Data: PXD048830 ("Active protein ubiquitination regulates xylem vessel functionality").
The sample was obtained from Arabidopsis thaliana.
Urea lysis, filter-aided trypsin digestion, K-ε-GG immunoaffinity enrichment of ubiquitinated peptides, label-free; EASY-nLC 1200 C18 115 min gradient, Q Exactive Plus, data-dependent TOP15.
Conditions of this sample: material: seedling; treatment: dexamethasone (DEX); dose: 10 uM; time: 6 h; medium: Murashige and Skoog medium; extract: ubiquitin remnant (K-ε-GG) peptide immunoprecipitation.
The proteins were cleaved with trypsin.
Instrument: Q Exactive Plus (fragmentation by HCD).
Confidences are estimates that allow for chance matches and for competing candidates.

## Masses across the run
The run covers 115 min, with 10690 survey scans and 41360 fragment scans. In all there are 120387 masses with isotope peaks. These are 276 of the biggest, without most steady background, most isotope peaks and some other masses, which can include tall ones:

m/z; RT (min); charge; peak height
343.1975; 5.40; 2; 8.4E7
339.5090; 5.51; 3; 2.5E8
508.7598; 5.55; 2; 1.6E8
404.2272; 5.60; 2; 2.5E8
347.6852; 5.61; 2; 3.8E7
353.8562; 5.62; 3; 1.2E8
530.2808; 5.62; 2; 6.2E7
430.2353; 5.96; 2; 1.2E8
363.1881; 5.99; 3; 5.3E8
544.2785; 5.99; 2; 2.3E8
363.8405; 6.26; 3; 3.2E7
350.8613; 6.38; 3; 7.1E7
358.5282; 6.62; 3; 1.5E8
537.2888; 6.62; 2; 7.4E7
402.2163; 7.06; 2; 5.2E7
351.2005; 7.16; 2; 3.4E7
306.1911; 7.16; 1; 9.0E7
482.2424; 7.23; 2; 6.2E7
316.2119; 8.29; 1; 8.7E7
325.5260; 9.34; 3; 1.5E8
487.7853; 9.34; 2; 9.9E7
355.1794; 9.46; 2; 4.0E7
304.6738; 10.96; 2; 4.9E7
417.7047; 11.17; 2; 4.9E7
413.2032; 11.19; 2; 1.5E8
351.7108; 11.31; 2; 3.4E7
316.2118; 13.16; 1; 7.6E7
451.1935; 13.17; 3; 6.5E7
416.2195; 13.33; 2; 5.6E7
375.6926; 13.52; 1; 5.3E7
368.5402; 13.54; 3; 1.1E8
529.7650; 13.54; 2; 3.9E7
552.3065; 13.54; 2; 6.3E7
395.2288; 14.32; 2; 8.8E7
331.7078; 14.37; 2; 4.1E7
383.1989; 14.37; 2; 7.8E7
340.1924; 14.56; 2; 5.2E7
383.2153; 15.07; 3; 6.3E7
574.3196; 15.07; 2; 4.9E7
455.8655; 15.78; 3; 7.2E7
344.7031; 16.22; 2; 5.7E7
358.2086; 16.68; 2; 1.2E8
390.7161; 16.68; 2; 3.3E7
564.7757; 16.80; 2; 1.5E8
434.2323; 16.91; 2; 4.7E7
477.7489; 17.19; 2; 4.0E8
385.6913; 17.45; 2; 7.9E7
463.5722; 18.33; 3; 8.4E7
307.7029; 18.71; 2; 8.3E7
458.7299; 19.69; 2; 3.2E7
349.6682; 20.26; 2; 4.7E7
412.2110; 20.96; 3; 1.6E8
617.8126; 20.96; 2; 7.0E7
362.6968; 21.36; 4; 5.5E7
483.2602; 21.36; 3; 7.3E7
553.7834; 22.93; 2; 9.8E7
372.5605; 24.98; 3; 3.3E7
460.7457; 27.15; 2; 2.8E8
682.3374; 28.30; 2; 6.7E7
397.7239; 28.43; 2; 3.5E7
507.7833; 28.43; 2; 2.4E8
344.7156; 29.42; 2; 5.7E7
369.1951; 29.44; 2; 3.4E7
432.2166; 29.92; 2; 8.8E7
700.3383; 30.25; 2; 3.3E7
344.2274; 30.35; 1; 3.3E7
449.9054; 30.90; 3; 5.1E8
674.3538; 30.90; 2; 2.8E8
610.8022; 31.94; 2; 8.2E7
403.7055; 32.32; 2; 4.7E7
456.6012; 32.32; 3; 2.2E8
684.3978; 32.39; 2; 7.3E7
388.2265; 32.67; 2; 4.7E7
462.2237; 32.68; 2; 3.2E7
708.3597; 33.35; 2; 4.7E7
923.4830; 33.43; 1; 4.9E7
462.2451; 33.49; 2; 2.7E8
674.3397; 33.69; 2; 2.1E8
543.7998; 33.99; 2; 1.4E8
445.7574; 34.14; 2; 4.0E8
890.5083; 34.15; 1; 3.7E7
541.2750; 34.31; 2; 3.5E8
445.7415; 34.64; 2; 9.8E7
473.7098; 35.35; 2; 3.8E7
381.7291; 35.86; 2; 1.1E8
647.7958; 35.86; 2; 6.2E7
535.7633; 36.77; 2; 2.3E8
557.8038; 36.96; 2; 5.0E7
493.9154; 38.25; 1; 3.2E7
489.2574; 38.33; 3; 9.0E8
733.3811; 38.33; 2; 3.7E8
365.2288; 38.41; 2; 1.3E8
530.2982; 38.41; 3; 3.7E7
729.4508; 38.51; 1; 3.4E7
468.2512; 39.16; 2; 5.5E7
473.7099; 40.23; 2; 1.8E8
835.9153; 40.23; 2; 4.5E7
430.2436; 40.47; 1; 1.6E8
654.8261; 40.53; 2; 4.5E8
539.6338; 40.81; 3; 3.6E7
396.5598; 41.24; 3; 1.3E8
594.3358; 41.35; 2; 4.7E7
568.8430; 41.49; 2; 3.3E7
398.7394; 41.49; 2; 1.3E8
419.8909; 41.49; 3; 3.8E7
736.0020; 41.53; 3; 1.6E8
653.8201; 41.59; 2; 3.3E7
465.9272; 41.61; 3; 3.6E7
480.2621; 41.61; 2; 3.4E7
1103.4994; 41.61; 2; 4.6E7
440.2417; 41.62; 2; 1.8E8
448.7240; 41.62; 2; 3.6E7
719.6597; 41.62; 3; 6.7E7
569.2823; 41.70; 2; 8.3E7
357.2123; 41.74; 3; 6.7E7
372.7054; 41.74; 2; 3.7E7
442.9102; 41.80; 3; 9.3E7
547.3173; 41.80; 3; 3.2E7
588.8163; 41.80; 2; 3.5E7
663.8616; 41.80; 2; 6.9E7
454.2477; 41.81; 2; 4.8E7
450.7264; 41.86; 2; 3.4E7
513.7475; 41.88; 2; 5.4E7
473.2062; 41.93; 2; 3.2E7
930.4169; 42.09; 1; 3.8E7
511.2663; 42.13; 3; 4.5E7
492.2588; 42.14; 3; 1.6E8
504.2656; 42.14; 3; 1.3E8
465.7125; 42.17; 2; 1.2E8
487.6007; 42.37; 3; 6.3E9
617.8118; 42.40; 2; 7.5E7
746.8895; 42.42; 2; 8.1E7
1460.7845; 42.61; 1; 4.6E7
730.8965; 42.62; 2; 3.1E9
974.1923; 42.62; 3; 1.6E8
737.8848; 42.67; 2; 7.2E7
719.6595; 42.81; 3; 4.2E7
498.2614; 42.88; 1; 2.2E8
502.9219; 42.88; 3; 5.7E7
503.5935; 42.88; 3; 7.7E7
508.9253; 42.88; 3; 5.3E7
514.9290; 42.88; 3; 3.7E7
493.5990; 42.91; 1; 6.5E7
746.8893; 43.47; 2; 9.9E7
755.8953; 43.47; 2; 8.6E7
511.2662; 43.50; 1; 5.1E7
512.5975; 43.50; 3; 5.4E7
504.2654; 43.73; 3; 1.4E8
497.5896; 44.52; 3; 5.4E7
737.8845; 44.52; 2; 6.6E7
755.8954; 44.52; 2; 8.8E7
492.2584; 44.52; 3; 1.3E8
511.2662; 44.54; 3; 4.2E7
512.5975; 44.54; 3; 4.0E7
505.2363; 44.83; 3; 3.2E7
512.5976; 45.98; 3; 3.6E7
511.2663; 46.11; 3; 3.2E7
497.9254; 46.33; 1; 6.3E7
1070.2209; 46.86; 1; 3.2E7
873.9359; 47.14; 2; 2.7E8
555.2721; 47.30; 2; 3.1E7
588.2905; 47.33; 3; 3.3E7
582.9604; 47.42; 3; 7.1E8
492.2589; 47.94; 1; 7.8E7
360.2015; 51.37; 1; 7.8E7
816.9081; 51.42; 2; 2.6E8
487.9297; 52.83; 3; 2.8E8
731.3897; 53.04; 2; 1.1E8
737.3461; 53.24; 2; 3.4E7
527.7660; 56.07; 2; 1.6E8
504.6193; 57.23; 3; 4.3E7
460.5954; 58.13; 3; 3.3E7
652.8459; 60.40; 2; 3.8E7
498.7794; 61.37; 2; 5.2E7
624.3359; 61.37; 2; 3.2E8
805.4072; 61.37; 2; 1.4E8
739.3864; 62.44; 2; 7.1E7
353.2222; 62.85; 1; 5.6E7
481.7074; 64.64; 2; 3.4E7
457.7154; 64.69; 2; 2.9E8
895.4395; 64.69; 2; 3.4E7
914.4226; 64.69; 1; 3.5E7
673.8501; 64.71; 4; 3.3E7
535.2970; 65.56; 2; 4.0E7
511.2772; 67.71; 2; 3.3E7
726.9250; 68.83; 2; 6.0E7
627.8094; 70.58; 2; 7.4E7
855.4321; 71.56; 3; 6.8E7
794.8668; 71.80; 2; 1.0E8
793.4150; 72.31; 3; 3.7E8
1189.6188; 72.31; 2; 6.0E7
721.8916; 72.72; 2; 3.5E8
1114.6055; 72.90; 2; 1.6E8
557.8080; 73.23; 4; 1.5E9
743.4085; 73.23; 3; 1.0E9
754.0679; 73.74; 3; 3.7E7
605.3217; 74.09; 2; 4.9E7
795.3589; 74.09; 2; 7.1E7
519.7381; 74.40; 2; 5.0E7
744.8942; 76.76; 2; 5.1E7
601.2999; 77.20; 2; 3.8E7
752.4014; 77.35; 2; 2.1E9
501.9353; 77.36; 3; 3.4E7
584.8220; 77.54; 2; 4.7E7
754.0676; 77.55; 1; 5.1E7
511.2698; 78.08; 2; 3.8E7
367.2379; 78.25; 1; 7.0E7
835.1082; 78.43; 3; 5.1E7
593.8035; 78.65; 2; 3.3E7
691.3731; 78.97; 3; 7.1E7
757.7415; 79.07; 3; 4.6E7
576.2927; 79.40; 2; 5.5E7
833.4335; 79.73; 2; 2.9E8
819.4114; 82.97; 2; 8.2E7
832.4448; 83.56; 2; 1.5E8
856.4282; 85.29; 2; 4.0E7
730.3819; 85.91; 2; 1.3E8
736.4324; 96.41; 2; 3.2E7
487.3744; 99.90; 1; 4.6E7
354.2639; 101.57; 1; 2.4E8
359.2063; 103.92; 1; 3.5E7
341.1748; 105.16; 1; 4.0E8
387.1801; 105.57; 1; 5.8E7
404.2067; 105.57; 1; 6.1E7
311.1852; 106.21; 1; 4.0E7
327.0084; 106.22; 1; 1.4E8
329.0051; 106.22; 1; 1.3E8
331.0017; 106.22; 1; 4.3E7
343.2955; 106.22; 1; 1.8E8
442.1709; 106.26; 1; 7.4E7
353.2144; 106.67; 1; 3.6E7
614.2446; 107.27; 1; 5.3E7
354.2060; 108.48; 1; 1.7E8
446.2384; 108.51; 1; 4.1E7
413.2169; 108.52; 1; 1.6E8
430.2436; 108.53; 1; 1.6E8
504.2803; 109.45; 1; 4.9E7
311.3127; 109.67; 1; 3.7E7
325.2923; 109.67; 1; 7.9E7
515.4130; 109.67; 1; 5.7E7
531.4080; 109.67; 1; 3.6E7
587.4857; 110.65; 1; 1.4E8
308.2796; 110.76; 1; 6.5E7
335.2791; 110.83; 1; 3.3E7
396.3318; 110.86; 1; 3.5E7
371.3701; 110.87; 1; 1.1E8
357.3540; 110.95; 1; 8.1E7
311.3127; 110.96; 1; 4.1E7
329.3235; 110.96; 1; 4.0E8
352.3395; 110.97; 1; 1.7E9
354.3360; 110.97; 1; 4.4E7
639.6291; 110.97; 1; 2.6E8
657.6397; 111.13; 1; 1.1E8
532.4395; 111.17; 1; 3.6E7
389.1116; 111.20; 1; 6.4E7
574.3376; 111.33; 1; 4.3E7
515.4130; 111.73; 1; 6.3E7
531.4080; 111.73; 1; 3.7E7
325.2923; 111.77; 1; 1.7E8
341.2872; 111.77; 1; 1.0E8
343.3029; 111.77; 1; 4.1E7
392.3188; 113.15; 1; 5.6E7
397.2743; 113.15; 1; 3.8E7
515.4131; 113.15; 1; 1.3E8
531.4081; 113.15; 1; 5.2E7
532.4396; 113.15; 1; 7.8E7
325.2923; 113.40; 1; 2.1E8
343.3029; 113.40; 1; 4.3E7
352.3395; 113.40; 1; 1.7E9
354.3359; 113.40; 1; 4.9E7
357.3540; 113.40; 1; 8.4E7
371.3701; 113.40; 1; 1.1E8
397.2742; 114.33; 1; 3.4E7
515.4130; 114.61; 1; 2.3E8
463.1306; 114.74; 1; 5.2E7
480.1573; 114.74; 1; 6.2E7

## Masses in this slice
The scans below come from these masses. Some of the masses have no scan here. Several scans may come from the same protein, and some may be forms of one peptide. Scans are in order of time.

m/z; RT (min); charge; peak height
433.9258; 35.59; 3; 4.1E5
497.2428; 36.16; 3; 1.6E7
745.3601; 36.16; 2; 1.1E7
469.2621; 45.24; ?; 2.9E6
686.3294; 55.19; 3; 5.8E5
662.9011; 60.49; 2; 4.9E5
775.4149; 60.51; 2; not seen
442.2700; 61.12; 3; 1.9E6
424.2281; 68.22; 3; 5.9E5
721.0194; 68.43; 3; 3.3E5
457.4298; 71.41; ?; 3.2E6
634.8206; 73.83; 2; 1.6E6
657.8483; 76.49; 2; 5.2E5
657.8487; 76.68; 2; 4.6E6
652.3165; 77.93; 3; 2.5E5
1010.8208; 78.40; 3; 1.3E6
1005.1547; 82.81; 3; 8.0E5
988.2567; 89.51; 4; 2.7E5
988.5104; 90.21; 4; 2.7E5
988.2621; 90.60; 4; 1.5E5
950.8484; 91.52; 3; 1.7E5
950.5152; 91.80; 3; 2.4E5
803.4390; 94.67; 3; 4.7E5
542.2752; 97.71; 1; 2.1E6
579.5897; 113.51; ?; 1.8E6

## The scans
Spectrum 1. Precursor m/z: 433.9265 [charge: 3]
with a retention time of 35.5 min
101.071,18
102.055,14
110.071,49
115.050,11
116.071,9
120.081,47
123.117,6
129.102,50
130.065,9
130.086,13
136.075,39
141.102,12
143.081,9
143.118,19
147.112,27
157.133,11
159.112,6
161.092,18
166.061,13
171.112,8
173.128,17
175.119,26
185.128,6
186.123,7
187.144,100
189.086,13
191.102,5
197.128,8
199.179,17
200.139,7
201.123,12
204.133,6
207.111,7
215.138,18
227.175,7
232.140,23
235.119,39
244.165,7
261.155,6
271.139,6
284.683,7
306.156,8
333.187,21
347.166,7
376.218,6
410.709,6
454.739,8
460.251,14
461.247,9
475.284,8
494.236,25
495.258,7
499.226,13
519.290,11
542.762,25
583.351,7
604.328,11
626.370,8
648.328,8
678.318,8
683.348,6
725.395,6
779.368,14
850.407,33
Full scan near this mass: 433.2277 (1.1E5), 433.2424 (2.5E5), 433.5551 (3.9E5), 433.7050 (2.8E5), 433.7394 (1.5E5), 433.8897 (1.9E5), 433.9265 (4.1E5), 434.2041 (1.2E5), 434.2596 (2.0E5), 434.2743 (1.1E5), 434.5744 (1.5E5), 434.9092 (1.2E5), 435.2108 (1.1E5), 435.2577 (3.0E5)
Fragment annotation: y1 147.112, y4 376.218, y5 475.284, y6 604.328, b4 583.351, y1-H2O 129.102, y1-NH3 130.086, Imm-Q 101.071, Imm-E 102.055
Putative peptide: VK[GG]QLLEVAASK 80%
Protein: Acyl-CoA-binding domain-containing protein 6 (ACBP6, P57752), if the peptide is right

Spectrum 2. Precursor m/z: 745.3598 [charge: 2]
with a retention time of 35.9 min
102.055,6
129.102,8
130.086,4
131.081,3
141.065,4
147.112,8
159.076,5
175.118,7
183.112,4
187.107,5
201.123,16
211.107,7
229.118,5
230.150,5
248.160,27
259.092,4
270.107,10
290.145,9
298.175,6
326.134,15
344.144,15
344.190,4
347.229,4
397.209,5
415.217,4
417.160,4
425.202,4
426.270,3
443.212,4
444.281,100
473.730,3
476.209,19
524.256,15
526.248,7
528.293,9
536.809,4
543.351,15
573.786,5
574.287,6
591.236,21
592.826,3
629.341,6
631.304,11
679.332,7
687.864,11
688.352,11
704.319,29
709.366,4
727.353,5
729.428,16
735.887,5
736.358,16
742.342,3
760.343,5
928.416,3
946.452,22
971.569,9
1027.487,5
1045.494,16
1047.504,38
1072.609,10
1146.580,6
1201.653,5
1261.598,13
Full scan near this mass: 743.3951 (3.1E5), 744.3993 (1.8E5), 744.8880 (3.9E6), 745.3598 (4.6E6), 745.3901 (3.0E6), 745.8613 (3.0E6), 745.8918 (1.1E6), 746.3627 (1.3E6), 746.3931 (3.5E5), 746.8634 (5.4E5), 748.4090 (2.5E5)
Fragment annotation: y1 175.118, y2 290.145, y4 476.209, y5 591.236, y6 704.319, y7 946.452, y7²⁺ 473.730, y8 1047.504, y8²⁺ 524.256, y9 1146.580, y9²⁺ 573.786, y10 1261.598, y10²⁺ 631.304, b2 229.118, b3 344.144, b4 443.212, b2-H2O 211.107, b3-H2O 326.134, b4-H2O 425.202, b5-H2O 526.248, a1 102.055, a2 201.123, a4 415.217, prec-H2O²⁺ 736.358, int. TK[GG] 344.190, y9²⁺ M+1 574.287
Putative peptide: EVDVTK[GG]LDGEDR 99%
Protein: ABC transporter G family member 36 (ABCG36, Q9XIE2)

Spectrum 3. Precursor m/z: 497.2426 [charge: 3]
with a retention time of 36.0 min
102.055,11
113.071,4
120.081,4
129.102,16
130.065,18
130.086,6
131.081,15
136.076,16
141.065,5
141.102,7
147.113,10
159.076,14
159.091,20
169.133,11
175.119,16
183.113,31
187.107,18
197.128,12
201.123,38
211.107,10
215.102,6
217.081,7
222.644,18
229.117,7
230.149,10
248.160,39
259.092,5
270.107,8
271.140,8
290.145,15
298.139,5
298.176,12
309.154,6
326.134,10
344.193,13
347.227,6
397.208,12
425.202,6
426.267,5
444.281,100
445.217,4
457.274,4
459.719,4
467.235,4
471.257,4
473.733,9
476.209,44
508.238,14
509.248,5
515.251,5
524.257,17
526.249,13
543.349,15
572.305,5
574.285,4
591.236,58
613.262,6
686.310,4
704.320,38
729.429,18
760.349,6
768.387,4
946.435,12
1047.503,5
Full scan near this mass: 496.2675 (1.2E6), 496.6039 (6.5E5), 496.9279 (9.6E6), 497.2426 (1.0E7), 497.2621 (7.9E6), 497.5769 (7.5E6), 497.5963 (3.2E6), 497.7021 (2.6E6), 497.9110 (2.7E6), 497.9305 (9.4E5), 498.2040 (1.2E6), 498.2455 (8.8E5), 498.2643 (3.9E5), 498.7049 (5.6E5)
The same neutral mass as scan 2, at another charge and at about the same time. Recurring here: scan 2's y1, y2, y4, y5, y6, y7²⁺, y8 and y8²⁺.
Fragment annotation: y1 175.119, y2 290.145, y4 476.209, y5 591.236, y6 704.320, y7²⁺ 473.733, y8 1047.503, y8²⁺ 524.257, b2 229.117, y6-H2O 686.310, y8-H2O²⁺ 515.251, b2-H2O 211.107, b3-H2O 326.134, b4-H2O 425.202, b5-H2O 526.249, b6-H2O 768.387, a1 102.055, a2 201.123, int. TK[GG]L 457.274, int. K[GG]LD 471.257, int. TK[GG]LD 572.305
Putative peptide: EVDVTK[GG]LDGEDR 99%
Protein: ABC transporter G family member 36 (ABCG36, Q9XIE2)

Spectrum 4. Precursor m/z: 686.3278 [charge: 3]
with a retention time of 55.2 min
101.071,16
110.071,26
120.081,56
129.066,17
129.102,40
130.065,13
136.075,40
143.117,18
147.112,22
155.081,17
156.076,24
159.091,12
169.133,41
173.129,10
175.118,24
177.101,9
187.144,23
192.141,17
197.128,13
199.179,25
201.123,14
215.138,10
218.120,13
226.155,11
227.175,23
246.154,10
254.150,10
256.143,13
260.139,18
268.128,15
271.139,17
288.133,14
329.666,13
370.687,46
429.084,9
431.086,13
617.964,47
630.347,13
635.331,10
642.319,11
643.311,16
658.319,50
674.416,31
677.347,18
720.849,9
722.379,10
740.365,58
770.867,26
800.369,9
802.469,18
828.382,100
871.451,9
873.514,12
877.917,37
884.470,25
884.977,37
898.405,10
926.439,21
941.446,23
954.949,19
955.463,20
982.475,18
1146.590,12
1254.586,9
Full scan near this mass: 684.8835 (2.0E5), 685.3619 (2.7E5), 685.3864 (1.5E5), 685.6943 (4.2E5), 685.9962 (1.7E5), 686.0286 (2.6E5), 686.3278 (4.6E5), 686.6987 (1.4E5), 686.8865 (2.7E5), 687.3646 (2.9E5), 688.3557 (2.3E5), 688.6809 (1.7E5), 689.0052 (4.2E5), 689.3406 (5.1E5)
Fragment annotation: y1 175.118, y4 677.347, y12²⁺ 770.867, y13²⁺ 828.382, y14²⁺ 877.917, y15²⁺ 926.439, y15³⁺ 617.964, y16²⁺ 954.949, a2 177.101, int. GPV 254.150, Imm-F 120.081
Putative peptide: FGPVDTSRPGMFSMK[GG]ER at M+1 90%
Protein: Acyl-CoA-binding domain-containing protein 6 (ACBP6, P57752)

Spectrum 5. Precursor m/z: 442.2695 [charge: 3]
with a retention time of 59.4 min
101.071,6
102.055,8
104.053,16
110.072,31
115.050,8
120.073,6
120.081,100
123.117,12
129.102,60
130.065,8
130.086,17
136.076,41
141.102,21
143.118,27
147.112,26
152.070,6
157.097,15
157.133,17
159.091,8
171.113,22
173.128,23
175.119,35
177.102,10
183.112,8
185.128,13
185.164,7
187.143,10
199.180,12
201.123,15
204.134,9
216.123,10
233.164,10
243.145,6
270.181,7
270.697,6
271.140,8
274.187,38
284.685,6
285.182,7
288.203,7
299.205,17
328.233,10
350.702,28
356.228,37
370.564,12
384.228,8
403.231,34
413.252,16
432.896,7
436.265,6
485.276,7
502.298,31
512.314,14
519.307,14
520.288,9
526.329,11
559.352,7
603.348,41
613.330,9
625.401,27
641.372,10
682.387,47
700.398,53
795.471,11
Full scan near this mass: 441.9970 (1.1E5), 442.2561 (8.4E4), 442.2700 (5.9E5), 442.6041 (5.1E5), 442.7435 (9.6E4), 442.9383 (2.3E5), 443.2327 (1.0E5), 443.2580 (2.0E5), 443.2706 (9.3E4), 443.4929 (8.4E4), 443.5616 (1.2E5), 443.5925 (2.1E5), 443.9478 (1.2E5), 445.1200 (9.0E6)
Fragment annotation: y1 175.119, y2 274.187, y3 403.231, y4 502.298, y5 603.348, y6 700.398, y6²⁺ 350.702, b2 157.097, b3 270.181, b4 512.314, b5 625.401, y4-NH3 485.276, y6-H2O 682.387, y7-H2O 795.471, y8-H2O²⁺ 519.307, a2 129.102, prec-H2O³⁺ 436.265, int. GI-CO 143.118, int. GI 171.113, int. TV-CO 173.128, int. TV-H2O 183.112, int. TV 201.123, int. IK[GG]-CO 328.233, int. IK[GG] 356.228, int. GIK[GG] 413.252, Imm-E 102.055
Putative peptide: VGIK[GG]LPTVEVR 99%
Protein: ABC transporter G family member 36 (ABCG36, Q9XIE2)

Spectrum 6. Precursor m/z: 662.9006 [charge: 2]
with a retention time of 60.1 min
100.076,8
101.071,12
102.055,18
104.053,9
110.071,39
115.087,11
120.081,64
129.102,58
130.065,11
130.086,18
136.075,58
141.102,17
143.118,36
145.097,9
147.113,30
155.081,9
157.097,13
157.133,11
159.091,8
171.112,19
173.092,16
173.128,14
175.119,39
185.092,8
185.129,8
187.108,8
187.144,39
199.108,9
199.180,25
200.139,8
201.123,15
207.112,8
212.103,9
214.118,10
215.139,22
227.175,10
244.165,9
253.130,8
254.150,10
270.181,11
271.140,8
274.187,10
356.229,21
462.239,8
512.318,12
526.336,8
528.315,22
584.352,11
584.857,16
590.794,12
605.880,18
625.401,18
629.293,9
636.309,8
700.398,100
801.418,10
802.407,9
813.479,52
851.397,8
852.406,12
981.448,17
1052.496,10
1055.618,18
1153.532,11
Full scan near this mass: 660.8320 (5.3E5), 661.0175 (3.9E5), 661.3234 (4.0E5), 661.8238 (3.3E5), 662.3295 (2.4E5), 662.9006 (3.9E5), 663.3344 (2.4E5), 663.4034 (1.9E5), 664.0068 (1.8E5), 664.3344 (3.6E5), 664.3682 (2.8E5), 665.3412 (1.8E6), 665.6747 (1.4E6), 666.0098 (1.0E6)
Same neutral mass as scan 5, at another charge. The peaks in common include that scan's b2, b3, b4, b5, y1, y2 and y6.
Fragment annotation: y1 175.119, y2 274.187, y6 700.398, y7 813.479, y8 1055.618, y8²⁺ 528.315, y9²⁺ 584.857, b2 157.097, b3 270.181, b4 512.318, b5 625.401, a2 129.102, int. GIK[GG]L 526.336, Imm-E 102.055
Putative peptide: VGIK[GG]LPTVEVR 99%
Protein: ABC transporter G family member 36 (ABCG36, Q9XIE2)

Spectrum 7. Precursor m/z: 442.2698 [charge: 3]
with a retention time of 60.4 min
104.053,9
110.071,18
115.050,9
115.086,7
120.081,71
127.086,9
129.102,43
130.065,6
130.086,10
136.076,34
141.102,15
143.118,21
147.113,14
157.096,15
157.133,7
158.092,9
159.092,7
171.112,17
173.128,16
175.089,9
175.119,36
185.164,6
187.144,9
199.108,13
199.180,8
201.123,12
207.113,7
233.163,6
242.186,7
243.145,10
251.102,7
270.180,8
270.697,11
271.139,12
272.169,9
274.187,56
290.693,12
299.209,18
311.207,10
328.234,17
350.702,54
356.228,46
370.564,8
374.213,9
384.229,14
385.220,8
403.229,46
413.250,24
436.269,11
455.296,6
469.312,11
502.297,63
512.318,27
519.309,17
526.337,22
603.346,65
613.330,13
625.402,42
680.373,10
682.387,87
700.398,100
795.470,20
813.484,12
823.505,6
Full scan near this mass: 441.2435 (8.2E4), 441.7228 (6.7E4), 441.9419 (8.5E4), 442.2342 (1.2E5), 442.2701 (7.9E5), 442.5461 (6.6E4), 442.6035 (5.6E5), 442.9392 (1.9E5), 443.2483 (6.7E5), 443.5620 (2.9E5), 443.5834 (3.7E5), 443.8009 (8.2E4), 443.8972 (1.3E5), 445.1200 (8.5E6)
Same precursor as scan 5. The peaks in common include that scan's b5, y1, y2, y3, y4, y5, y6 and y6²⁺.
Fragment annotation: y1 175.119, y2 274.187, y3 403.229, y4 502.297, y5 603.346, y6 700.398, y6²⁺ 350.702, y7 813.484, b2 157.096, b3 270.180, b4 512.318, b5 625.402, b7 823.505, y1-NH3 158.092, y3-H2O 385.220, y6-H2O 682.387, y7-H2O 795.470, y8-H2O²⁺ 519.309, a2 129.102, a3 242.186, prec-H2O³⁺ 436.269, int. GI-CO 143.118, int. GI 171.112, int. TV-CO 173.128, int. PT 199.108, int. TV 201.123, int. IK[GG]-CO 328.234, int. IK[GG] 356.228, int. GIK[GG] 413.250, int. IK[GG]L 469.312, int. GIK[GG]L 526.337
Putative peptide: VGIK[GG]LPTVEVR 99%
Protein: ABC transporter G family member 36 (ABCG36, Q9XIE2)

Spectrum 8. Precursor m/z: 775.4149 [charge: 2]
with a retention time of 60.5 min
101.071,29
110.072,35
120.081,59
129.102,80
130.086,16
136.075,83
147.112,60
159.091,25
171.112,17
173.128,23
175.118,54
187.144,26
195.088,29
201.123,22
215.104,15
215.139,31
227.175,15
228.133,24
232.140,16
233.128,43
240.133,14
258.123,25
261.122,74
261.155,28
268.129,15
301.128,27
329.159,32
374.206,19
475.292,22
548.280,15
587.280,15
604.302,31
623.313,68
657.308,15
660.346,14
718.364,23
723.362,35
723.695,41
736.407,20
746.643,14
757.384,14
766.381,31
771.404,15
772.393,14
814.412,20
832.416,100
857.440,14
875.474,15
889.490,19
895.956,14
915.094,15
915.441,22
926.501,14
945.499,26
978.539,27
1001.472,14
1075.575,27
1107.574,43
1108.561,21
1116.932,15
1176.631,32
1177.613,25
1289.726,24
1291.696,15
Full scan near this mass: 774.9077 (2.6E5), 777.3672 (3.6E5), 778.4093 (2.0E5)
Fragment annotation: y1 175.118, y5 623.313, y7 978.539, y8 1107.574, y10 1291.696, b2 258.123, b3 329.159, b7 926.501, Imm-Y 136.075, Imm-W 159.091
Putative peptide: WAAIEK[GG]LPTYSR at M+1 99%
Protein: ABC transporter G family member 36 (ABCG36, Q9XIE2)

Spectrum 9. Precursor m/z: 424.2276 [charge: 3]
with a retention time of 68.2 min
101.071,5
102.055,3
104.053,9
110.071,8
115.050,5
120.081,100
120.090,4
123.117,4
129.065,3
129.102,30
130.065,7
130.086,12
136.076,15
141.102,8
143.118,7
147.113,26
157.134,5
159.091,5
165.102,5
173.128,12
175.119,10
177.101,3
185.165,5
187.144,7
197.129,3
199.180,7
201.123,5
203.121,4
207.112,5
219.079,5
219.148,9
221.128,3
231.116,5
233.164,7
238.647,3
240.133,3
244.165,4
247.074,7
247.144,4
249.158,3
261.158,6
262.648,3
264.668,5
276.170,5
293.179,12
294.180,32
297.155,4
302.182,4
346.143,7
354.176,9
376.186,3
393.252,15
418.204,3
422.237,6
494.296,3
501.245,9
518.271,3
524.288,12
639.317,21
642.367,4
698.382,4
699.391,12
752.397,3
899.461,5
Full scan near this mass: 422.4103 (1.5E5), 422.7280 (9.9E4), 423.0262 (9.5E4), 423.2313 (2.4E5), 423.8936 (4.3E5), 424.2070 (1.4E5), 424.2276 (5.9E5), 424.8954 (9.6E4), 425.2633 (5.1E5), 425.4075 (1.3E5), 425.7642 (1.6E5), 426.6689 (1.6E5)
Fragment annotation: y1 147.113, y2 294.180, y3 393.252, y3²⁺ 197.129, y4 524.288, y4²⁺ 262.648, y5 639.317, y6 752.397, y7 899.461, b3 518.271, y1-H2O 129.102, y1-NH3 130.086, y2-H2O 276.170, b2-NH3 354.176, b2-H2O²⁺ 177.101, b3-NH3 501.245, a1 101.071, int. MV-CO 203.121, int. DM-CO 219.079, int. VF-CO 219.148, int. MV 231.116, int. FI-CO 233.164, int. DM 247.074, int. VF 247.144, int. FI 261.158, int. DMV 346.143, int. FID 376.186, Imm-M 104.053, Imm-F 120.081
Putative peptide: QK[GG]FIDMVFK at M+1 99%
Protein: ABC transporter G family member 36 (ABCG36, Q9XIE2) (or a close relative)

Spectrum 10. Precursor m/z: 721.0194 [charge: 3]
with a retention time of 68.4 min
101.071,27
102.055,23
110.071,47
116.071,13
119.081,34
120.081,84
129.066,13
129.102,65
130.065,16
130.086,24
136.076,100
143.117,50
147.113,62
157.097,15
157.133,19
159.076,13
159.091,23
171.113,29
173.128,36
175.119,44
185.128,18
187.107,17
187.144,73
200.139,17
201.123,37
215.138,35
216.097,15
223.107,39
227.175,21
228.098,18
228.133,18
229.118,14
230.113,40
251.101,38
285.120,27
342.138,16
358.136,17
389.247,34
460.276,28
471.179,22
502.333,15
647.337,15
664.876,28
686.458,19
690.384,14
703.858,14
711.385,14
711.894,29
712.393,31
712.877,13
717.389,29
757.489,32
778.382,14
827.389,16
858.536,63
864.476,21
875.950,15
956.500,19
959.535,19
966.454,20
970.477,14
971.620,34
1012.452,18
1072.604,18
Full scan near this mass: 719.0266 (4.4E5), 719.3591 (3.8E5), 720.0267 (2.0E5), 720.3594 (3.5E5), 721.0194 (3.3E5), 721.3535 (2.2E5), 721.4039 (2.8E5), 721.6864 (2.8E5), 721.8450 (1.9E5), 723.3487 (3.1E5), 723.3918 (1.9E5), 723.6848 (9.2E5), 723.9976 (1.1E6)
Fragment annotation: y1 147.113, y3 389.247, y4 460.276, y6 717.389, y7 959.535, y8 1072.604, y16²⁺ 966.454, b2 230.113, y1-H2O 129.102, y1-NH3 130.086, Imm-Q 101.071, Imm-E 102.055, Imm-W 159.091
Putative peptide: TQSVNDDEEALK[GG]WAAIEK 90%
Protein: ABC transporter G family member 36 (ABCG36, Q9XIE2)

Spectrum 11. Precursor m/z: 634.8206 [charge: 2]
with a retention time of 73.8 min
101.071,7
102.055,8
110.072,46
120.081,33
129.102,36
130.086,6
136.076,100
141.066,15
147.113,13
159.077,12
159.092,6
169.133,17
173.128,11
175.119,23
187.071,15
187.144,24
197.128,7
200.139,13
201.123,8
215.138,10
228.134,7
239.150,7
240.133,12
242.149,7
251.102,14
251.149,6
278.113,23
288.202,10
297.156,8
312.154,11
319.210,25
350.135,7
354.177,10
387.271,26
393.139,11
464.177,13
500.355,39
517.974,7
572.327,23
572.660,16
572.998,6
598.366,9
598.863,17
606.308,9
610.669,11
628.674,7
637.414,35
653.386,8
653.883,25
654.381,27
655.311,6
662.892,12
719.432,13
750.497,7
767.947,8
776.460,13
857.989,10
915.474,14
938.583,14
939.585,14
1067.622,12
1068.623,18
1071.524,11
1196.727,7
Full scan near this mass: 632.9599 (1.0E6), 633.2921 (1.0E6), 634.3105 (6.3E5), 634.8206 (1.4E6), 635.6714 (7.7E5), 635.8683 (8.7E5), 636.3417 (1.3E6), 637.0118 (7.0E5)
Fragment annotation: y1 147.113, y5 655.311, y7 915.474, b2 354.177, y1-H2O 129.102, y1-NH3 130.086, Imm-Q 101.071, Imm-F 120.081
Putative peptide: [Gln->pyro-Glu]-QK[GG]FIDM[Oxidation]VFK 90%
Protein: ABC transporter G family member 36 (ABCG36, Q9XIE2) (or a close relative)

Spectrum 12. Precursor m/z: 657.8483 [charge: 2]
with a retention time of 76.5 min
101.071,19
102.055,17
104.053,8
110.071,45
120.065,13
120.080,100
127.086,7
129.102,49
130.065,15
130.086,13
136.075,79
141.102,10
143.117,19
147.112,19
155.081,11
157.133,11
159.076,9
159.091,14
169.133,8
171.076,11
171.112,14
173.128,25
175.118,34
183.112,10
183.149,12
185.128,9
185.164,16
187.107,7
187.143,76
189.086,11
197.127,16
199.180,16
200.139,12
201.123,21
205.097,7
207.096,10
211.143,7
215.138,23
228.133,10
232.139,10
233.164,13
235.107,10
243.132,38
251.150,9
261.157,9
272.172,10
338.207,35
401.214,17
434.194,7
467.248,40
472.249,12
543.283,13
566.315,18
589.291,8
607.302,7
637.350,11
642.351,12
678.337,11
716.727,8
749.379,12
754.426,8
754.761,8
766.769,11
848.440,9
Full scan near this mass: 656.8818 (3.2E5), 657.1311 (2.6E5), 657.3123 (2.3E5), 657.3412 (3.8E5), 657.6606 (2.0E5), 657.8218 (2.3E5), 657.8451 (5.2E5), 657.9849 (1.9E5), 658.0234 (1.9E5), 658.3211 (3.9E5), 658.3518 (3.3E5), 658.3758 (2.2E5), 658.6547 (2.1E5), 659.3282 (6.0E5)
Fragment annotation: y1 120.065, y2 207.096, y5 607.302, y6 678.337, y7 749.379, y8 848.440, b3 338.207, b4 467.248, b5 566.315, b6 637.350, y1-H2O 102.055, y2-H2O 189.086, y5-H2O 589.291, a2 197.127, Imm-Q 101.071
Putative peptide: [Gln->pyro-Glu]-QLLEVAASK[GG]AST 99%
Protein: Acyl-CoA-binding domain-containing protein 6 (ACBP6, P57752)

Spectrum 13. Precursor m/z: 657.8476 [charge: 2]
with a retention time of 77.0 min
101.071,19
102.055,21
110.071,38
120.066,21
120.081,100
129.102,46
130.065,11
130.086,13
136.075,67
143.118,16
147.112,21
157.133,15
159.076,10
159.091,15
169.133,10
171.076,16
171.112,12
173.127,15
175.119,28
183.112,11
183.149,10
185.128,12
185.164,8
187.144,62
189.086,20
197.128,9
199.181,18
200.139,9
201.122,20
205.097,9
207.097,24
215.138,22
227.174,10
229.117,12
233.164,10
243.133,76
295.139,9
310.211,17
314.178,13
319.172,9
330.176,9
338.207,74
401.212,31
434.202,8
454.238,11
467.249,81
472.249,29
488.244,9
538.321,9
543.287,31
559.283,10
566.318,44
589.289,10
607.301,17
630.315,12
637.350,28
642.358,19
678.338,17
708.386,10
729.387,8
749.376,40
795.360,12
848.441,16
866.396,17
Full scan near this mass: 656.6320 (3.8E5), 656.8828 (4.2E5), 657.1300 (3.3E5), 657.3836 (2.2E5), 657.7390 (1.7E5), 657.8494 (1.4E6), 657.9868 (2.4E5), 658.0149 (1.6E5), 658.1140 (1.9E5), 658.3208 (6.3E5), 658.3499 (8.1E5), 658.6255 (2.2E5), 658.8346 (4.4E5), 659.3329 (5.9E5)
The same precursor as scan 12. Shared peaks include scan 12's b5, b6, y1, y2, y5, y6, y7 and y8.
Fragment annotation: y1 120.066, y2 207.097, y5 607.301, y6 678.338, y7 749.376, y8 848.441, b3 338.207, b4 467.249, b5 566.318, b6 637.350, b7 708.386, y1-H2O 102.055, y2-H2O 189.086, y5-H2O 589.289, a2 197.128, a3 310.211, a5 538.321, int. ASK[GG] 401.212, int. AASK[GG] 472.249, int. SK[GG]AS 488.244, Imm-Q 101.071
Putative peptide: [Gln->pyro-Glu]-QLLEVAASK[GG]AST 99%
Protein: Acyl-CoA-binding domain-containing protein 6 (ACBP6, P57752)

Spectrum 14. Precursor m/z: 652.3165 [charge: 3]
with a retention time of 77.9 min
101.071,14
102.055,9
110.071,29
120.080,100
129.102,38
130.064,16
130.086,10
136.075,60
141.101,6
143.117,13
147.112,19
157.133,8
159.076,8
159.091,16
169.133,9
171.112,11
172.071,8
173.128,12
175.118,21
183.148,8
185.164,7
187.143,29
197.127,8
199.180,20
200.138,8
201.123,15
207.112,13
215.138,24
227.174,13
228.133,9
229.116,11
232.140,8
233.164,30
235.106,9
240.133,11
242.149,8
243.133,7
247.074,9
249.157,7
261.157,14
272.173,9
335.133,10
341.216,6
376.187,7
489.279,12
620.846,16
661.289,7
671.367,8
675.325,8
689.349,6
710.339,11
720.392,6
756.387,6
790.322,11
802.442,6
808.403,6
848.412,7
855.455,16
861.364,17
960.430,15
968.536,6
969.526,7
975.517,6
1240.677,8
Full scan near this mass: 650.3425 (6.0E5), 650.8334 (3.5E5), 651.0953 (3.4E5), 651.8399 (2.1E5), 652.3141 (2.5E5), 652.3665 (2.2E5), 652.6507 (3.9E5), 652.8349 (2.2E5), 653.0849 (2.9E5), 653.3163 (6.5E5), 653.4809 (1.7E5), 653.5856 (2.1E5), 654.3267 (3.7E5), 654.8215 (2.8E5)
Fragment annotation: y1 175.118, y5 661.289, y6 790.322, y7 861.364, y8 960.430, y10²⁺ 675.325, b2 261.157, b3 376.187, a2 233.164, int. VFK[GG] 489.279, Imm-Q 101.071, Imm-E 102.055, Imm-F 120.080
Putative peptide: FIDMVFK[GG]VAEQDNER 99%
Protein: ABC transporter G family member 36 (ABCG36, Q9XIE2) (or a close relative)

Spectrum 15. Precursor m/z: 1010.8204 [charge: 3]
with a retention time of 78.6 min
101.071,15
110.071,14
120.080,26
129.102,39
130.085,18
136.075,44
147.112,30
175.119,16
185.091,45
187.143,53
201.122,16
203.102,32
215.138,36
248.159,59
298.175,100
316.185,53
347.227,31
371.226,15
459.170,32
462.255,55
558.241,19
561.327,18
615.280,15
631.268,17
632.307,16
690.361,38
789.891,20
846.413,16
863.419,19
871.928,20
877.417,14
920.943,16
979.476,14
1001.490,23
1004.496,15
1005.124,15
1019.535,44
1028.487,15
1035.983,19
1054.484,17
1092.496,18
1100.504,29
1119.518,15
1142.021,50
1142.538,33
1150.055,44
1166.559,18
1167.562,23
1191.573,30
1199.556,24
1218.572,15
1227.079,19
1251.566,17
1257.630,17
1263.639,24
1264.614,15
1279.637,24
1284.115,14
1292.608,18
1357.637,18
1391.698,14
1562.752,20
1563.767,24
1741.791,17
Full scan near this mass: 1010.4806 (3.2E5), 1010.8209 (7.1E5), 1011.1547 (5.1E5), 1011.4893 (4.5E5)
Fragment annotation: y1 147.112, y2 248.159, y3 347.227, y4 462.255, y5 561.327, y6 690.361, y8 1019.535, y9 1166.559, y10 1279.637, y13²⁺ 789.891, y15²⁺ 920.943, y17²⁺ 1035.983, y18²⁺ 1100.504, y20²⁺ 1199.556, y23²⁺ 1357.637, b2 203.102, b3 316.185, b6 632.307, y1-H2O 129.102, y1-NH3 130.085, b2-H2O 185.091, b3-H2O 298.175, b6-NH3 615.280, int. TL-CO 187.143, int. VT 201.122, int. TL 215.138, int. VEDD 459.170, Imm-Q 101.071, Imm-Y 136.075, y9 M+1 1167.562
Putative peptide: TTLMNAVVEDDVYGNQLM[Oxidation]SK[GG]EVDVTK at M+1 99%
Protein: ABC transporter G family member 36 (ABCG36, Q9XIE2)

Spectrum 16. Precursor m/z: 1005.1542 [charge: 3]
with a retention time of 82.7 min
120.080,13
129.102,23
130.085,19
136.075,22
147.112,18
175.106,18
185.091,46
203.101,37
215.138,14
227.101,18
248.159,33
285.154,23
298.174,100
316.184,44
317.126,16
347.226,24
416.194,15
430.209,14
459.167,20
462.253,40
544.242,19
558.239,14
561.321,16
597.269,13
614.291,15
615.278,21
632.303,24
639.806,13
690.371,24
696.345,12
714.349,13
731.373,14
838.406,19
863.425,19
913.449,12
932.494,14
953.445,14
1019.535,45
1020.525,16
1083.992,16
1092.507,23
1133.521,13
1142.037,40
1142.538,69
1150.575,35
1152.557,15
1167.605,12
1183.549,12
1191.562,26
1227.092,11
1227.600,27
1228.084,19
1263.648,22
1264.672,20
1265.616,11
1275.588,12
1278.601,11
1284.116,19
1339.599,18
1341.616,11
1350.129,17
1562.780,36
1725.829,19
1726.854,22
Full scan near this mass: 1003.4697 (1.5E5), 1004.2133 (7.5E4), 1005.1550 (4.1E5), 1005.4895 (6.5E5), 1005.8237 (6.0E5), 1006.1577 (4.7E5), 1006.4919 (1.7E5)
Fragment annotation: y1 147.112, y2 248.159, y3 347.226, y4 462.253, y5 561.321, y6 690.371, y7 932.494, y8 1019.535, y9 1150.575, y10 1263.648, y13 1562.780, y14 1725.829, y14²⁺ 863.425, y18²⁺ 1092.507, y19²⁺ 1142.037, y20²⁺ 1191.562, y21²⁺ 1227.092, y22²⁺ 1284.116, b2 203.101, b3 316.184, b6 632.303, b7 731.373, y1-H2O 129.102, y1-NH3 130.085, y18-NH3²⁺ 1083.992, y19-NH3²⁺ 1133.521, y22-NH3²⁺ 1275.588, b2-H2O 185.091, b3-H2O 298.174, b5-NH3 544.242, b6-H2O 614.291, b6-NH3 615.278, b7-NH3 714.349, a2 175.106, int. TL 215.138, int. NAV 285.154, int. MNA 317.126, int. MNAV 416.194, int. LMNA 430.209, int. VEDD 459.167, Imm-Y 136.075, y19²⁺ M+1 1142.538, y21²⁺ M+1 1227.600
Putative peptide: TTLMNAVVEDDVYGNQLMSK[GG]EVDVTK 99%
Protein: ABC transporter G family member 36 (ABCG36, Q9XIE2)

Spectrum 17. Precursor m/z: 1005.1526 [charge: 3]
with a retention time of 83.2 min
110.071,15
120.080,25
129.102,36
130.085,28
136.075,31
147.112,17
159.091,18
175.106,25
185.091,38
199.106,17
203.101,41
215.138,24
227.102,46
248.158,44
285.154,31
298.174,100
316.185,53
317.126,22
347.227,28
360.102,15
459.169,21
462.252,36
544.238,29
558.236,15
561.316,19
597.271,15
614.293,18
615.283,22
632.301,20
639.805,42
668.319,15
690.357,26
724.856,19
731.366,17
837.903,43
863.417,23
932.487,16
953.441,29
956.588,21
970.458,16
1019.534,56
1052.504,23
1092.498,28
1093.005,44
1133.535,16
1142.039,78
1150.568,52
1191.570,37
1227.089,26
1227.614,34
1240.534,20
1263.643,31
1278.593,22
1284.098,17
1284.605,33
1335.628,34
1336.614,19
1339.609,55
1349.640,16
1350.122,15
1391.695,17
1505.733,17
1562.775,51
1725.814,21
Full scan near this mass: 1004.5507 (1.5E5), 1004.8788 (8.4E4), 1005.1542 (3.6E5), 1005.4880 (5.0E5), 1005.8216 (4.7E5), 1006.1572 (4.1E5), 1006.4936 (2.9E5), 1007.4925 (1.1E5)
The same precursor as scan 16. The peaks in common include that scan's y10, y13, y14, y14²⁺, y18²⁺, y19²⁺, y20²⁺ and y22²⁺.
Fragment annotation: y1 147.112, y2 248.158, y3 347.227, y4 462.252, y5 561.316, y6 690.357, y7 932.487, y8 1019.534, y9 1150.568, y10 1263.643, y11 1391.695, y12 1505.733, y13 1562.775, y14 1725.814, y14²⁺ 863.417, y16²⁺ 970.458, y18²⁺ 1092.498, y19²⁺ 1142.039, y20²⁺ 1191.570, y22²⁺ 1284.098, y23²⁺ 1349.640, b2 203.101, b3 316.185, b6 632.301, b7 731.366, b21²⁺ 1227.089, y1-H2O 129.102, y1-NH3 130.085, y9-NH3 1133.535, b2-H2O 185.091, b3-H2O 298.174, b5-NH3 544.238, b6-H2O 614.293, b6-NH3 615.283, a2 175.106, int. TL 215.138, int. NAV 285.154, int. MNA 317.126, int. EDD 360.102, int. VEDD 459.169, Imm-Y 136.075, y18²⁺ M+1 1093.005, y22²⁺ M+1 1284.605
Putative peptide: TTLMNAVVEDDVYGNQLMSK[GG]EVDVTK 99%
Protein: ABC transporter G family member 36 (ABCG36, Q9XIE2)

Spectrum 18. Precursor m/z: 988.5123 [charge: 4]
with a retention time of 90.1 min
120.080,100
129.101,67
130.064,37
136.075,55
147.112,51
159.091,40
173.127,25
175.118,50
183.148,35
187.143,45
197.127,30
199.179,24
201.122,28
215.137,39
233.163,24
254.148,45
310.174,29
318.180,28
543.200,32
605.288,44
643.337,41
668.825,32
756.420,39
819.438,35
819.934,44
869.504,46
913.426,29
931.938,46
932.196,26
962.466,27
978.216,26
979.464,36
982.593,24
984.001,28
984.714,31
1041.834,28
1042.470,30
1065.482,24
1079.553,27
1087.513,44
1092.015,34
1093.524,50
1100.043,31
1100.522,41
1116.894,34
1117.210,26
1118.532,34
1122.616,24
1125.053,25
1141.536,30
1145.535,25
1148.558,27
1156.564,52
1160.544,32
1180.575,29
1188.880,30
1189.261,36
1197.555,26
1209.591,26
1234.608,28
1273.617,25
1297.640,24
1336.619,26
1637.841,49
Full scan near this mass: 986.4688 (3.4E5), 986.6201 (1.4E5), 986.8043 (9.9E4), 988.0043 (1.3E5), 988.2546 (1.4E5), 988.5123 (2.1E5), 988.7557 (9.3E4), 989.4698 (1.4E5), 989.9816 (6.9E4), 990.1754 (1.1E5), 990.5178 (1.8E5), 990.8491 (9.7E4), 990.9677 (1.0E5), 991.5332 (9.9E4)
Fragment annotation: y1 147.112, y2 310.174, y5 643.337, y6 756.420, y7 869.504, y8 982.593, y14 1637.841, y14²⁺ 819.438, b18²⁺ 1100.043, b19²⁺ 1156.564, y1-H2O 129.101, int. PSNED 543.200, Imm-F 120.080, Imm-Y 136.075, y14²⁺ M+1 819.934
Putative peptide: GLK[GG]EEFEEHAEKVNTLTELPSNEDLLILYGLYK at M+2 75% / GLKEEFEEHAEK[GG]VNTLTELPSNEDLLILYGLYK at M+2 10%
Too few site-determining ions to place the modification firmly.
Protein: Acyl-CoA-binding domain-containing protein 6 (ACBP6, P57752)

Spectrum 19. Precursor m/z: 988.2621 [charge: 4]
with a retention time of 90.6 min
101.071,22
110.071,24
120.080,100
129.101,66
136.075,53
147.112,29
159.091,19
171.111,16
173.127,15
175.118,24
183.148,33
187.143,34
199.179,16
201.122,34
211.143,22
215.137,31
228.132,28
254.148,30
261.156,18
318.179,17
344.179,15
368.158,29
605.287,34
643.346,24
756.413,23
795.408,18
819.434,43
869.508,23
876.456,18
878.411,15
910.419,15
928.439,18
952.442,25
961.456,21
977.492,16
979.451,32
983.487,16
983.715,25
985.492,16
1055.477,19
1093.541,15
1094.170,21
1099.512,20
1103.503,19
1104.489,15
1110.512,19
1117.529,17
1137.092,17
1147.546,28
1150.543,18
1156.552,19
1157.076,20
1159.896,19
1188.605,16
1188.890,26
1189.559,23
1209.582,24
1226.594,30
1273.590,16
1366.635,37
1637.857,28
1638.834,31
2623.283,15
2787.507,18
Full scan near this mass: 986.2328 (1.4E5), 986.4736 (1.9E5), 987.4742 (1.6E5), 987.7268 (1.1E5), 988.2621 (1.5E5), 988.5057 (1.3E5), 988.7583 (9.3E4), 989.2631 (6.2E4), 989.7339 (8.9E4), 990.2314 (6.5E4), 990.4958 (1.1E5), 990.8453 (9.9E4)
Fragment annotation: y1 147.112, y5 643.346, y6 756.413, y7 869.508, y14 1637.857, y14²⁺ 819.434, y28³⁺ 1093.541, b2 171.111, b15²⁺ 928.439, b19²⁺ 1156.552, y1-H2O 129.101, b19-H2O²⁺ 1147.546, prec-H2O⁴⁺ 983.487, int. LTE 344.179, Imm-H 110.071, Imm-F 120.080, Imm-Y 136.075
Putative peptide: GLK[GG]EEFEEHAEKVNTLTELPSNEDLLILYGLYK at M+1 45% / GLKEEFEEHAEK[GG]VNTLTELPSNEDLLILYGLYK at M+1 15%
Too few site-determining ions to place the modification firmly.
Protein: Acyl-CoA-binding domain-containing protein 6 (ACBP6, P57752), if the peptide is right

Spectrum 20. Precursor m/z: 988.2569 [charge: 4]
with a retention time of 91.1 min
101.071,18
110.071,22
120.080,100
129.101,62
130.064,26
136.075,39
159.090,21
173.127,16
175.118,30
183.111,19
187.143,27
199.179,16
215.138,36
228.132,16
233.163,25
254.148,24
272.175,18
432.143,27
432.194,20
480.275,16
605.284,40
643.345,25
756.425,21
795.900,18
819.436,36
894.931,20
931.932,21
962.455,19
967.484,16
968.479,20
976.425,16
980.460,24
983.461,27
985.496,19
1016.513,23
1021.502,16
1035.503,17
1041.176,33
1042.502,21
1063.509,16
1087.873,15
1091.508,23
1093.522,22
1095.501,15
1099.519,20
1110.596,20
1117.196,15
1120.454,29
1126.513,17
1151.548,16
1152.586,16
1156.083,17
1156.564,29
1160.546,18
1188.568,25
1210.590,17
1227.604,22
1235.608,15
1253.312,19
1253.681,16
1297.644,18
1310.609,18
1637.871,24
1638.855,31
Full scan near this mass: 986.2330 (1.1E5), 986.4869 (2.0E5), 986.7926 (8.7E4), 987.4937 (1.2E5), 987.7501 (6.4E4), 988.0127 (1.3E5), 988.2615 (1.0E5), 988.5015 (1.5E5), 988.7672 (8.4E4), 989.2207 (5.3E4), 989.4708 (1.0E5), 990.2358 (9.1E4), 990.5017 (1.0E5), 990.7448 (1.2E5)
Fragment annotation: y4 480.275, y5 643.345, y6 756.425, y14 1637.871, y14²⁺ 819.436, b17²⁺ 1035.503, b19²⁺ 1156.564, y1-H2O 129.101, b18-NH3²⁺ 1091.508, Imm-H 110.071, Imm-F 120.080, Imm-Y 136.075
Putative peptide: GLK[GG]EEFEEHAEKVNTLTELPSNEDLLILYGLYK at M+1 45% / GLKEEFEEHAEK[GG]VNTLTELPSNEDLLILYGLYK at M+1 10%
Too few site-determining ions to place the modification firmly.
Protein: Acyl-CoA-binding domain-containing protein 6 (ACBP6, P57752), if the peptide is right

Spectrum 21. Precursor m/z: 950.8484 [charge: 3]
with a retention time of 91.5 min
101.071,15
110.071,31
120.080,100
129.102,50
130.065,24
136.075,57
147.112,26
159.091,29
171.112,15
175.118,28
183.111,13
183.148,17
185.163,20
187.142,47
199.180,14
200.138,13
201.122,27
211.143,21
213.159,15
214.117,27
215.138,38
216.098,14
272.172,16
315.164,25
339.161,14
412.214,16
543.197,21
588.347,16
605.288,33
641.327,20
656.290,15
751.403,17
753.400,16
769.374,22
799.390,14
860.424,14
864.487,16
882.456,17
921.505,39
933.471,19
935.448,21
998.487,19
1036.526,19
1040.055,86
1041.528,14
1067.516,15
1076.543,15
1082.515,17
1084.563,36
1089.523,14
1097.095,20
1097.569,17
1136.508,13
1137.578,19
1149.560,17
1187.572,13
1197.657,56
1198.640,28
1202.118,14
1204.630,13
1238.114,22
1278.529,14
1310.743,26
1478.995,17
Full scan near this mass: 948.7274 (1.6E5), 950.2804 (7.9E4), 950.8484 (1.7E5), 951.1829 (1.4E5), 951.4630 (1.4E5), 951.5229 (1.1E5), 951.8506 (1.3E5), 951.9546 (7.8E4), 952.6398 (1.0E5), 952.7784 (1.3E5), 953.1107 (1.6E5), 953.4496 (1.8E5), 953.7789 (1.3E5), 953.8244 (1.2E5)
Fragment annotation: y1 147.112, y4 588.347, y5 751.403, y6 864.487, y7 921.505, y8 1084.563, y9 1197.657, y10 1310.743, y17²⁺ 1040.055, b2 214.117, b3 315.164, y1-H2O 129.102, y2-H2O 200.138, y2-NH3 201.122, b7-H2O 753.400, int. LPSN 412.214, int. PSNED 543.197, Imm-Q 101.071, Imm-Y 136.075
Putative peptide: VNTLTELPSNEDLLILYGLYK[GG]QAK at M+1 85% / VNTLTELPSNEDLLILYGLYKQAK[GG] at M+1 5%
Too few site-determining ions to place the modification firmly.
Protein: Acyl-CoA-binding domain-containing protein 6 (ACBP6, P57752)

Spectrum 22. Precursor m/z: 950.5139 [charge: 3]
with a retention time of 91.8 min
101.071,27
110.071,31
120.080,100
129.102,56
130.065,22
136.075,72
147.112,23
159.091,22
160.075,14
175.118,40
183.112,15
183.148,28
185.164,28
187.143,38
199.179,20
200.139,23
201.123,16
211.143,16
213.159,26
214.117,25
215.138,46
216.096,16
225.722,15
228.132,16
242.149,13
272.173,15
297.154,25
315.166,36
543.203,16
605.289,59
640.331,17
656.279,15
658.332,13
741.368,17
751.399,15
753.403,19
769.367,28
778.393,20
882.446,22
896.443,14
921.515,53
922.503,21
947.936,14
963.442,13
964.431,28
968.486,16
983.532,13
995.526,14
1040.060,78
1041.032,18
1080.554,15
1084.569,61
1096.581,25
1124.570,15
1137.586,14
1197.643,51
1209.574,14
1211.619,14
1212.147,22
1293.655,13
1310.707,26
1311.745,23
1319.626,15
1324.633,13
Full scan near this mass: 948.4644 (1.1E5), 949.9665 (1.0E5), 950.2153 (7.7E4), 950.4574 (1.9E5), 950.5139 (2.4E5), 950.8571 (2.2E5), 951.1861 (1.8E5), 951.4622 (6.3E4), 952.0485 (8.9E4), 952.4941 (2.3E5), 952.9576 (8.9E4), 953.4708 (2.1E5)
Fragment annotation: y1 147.112, y5 751.399, y7 921.515, y8 1084.569, y9 1197.643, y17²⁺ 1040.060, y18²⁺ 1096.581, y20²⁺ 1211.619, b2 214.117, b3 315.166, b6 658.332, y1-H2O 129.102, y2-H2O 200.139, y2-NH3 201.123, b3-H2O 297.154, b6-H2O 640.331, b7-H2O 753.403, int. PSNED 543.203, int. PSNEDL 656.279, Imm-Q 101.071, Imm-Y 136.075
Putative peptide: VNTLTELPSNEDLLILYGLYK[GG]QAK 80% / VNTLTELPSNEDLLILYGLYKQAK[GG] 10%
Too few site-determining ions to place the modification firmly.
Protein: Acyl-CoA-binding domain-containing protein 6 (ACBP6, P57752)

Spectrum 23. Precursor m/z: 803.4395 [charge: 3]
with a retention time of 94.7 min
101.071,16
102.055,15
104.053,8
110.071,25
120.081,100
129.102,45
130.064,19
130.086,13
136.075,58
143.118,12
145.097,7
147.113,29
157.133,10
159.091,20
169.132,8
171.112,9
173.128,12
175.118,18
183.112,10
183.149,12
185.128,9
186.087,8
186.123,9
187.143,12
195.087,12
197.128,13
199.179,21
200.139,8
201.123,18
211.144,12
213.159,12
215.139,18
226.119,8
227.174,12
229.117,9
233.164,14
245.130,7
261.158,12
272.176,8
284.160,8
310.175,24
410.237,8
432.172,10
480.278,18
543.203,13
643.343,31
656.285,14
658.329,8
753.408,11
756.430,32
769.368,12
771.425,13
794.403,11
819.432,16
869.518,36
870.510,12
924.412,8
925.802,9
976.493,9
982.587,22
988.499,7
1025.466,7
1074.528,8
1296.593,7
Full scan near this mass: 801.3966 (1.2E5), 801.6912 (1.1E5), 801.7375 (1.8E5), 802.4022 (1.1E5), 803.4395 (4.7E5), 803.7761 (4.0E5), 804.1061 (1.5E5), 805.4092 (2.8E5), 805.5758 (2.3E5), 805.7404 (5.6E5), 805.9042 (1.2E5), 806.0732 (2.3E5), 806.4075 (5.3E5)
Fragment annotation: y1 147.113, y2 310.175, y4 480.278, y5 643.343, y6 756.430, y7 869.518, y8 982.587, y14²⁺ 819.432, b6 658.329, b7 771.425, y1-H2O 129.102, y1-NH3 130.086, b4-H2O 410.237, b7-H2O 753.408, b12-NH3 1296.593, a2 186.123, int. PSNED 543.203, int. PSNEDL 656.285, Imm-E 102.055, Imm-Y 136.075
Putative peptide: VNTLTELPSNEDLLILYGLYK 90%
Protein: Acyl-CoA-binding domain-containing protein 6 (ACBP6, P57752)

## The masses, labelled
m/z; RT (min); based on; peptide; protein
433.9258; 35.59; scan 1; VK[GG]QLLEVAASK (uncertain); ACBP6, if the peptide is right
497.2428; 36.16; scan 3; EVDVTK[GG]LDGEDR; ABCG36
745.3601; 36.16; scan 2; EVDVTK[GG]LDGEDR; ABCG36
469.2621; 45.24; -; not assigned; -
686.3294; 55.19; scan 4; FGPVDTSRPGMFSMK[GG]ER at M+1; ACBP6
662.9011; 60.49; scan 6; VGIK[GG]LPTVEVR; ABCG36
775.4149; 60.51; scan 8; WAAIEK[GG]LPTYSR at M+1; ABCG36
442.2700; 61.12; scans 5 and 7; VGIK[GG]LPTVEVR; ABCG36
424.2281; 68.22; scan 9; QK[GG]FIDMVFK at M+1; ABCG36 (or a close relative)
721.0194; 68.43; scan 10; TQSVNDDEEALK[GG]WAAIEK; ABCG36
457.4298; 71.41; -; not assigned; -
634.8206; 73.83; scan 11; [Gln->pyro-Glu]-QK[GG]FIDM[Oxidation]VFK; ABCG36 (or a close relative)
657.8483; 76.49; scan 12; [Gln->pyro-Glu]-QLLEVAASK[GG]AST; ACBP6
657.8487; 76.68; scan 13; [Gln->pyro-Glu]-QLLEVAASK[GG]AST; ACBP6
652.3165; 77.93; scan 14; FIDMVFK[GG]VAEQDNER; ABCG36 (or a close relative)
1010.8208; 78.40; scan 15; TTLMNAVVEDDVYGNQLM[Oxidation]SK[GG]EVDVTK at M+1; ABCG36
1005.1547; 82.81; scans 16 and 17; TTLMNAVVEDDVYGNQLMSK[GG]EVDVTK; ABCG36
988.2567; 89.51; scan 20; GLK[GG]EEFEEHAEKVNTLTELPSNEDLLILYGLYK at M+1 (only a guess); ACBP6, if the peptide is right
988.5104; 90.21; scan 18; GLK[GG]EEFEEHAEKVNTLTELPSNEDLLILYGLYK at M+2 (site uncertain); ACBP6
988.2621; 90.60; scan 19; GLK[GG]EEFEEHAEKVNTLTELPSNEDLLILYGLYK at M+1 (only a guess); ACBP6, if the peptide is right
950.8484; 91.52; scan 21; VNTLTELPSNEDLLILYGLYK[GG]QAK at M+1 (site uncertain); ACBP6
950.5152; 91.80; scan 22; VNTLTELPSNEDLLILYGLYK[GG]QAK (site uncertain); ACBP6
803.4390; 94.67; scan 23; VNTLTELPSNEDLLILYGLYK; ACBP6
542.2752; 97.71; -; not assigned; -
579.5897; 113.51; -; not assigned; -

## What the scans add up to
- Scans 2, 3, 5, 6, 7, 8, 9, 10, 11, 14, 15, 16 and 17: 7 peptides of ABC transporter G family member 36 (ABCG36, Q9XIE2). These scans cover residues 43-66, 69-117 and 129-139 of its 1469 residues. 2 of the peptides could also come from a close relative.
- Scans 4, 12, 13, 18, 21, 22 and 23: 5 peptides of Acyl-CoA-binding domain-containing protein 6 (ACBP6, P57752). These scans cover residues 2-54 and 81-92 of its 92 residues. Scans 1, 19 and 20 may belong here too.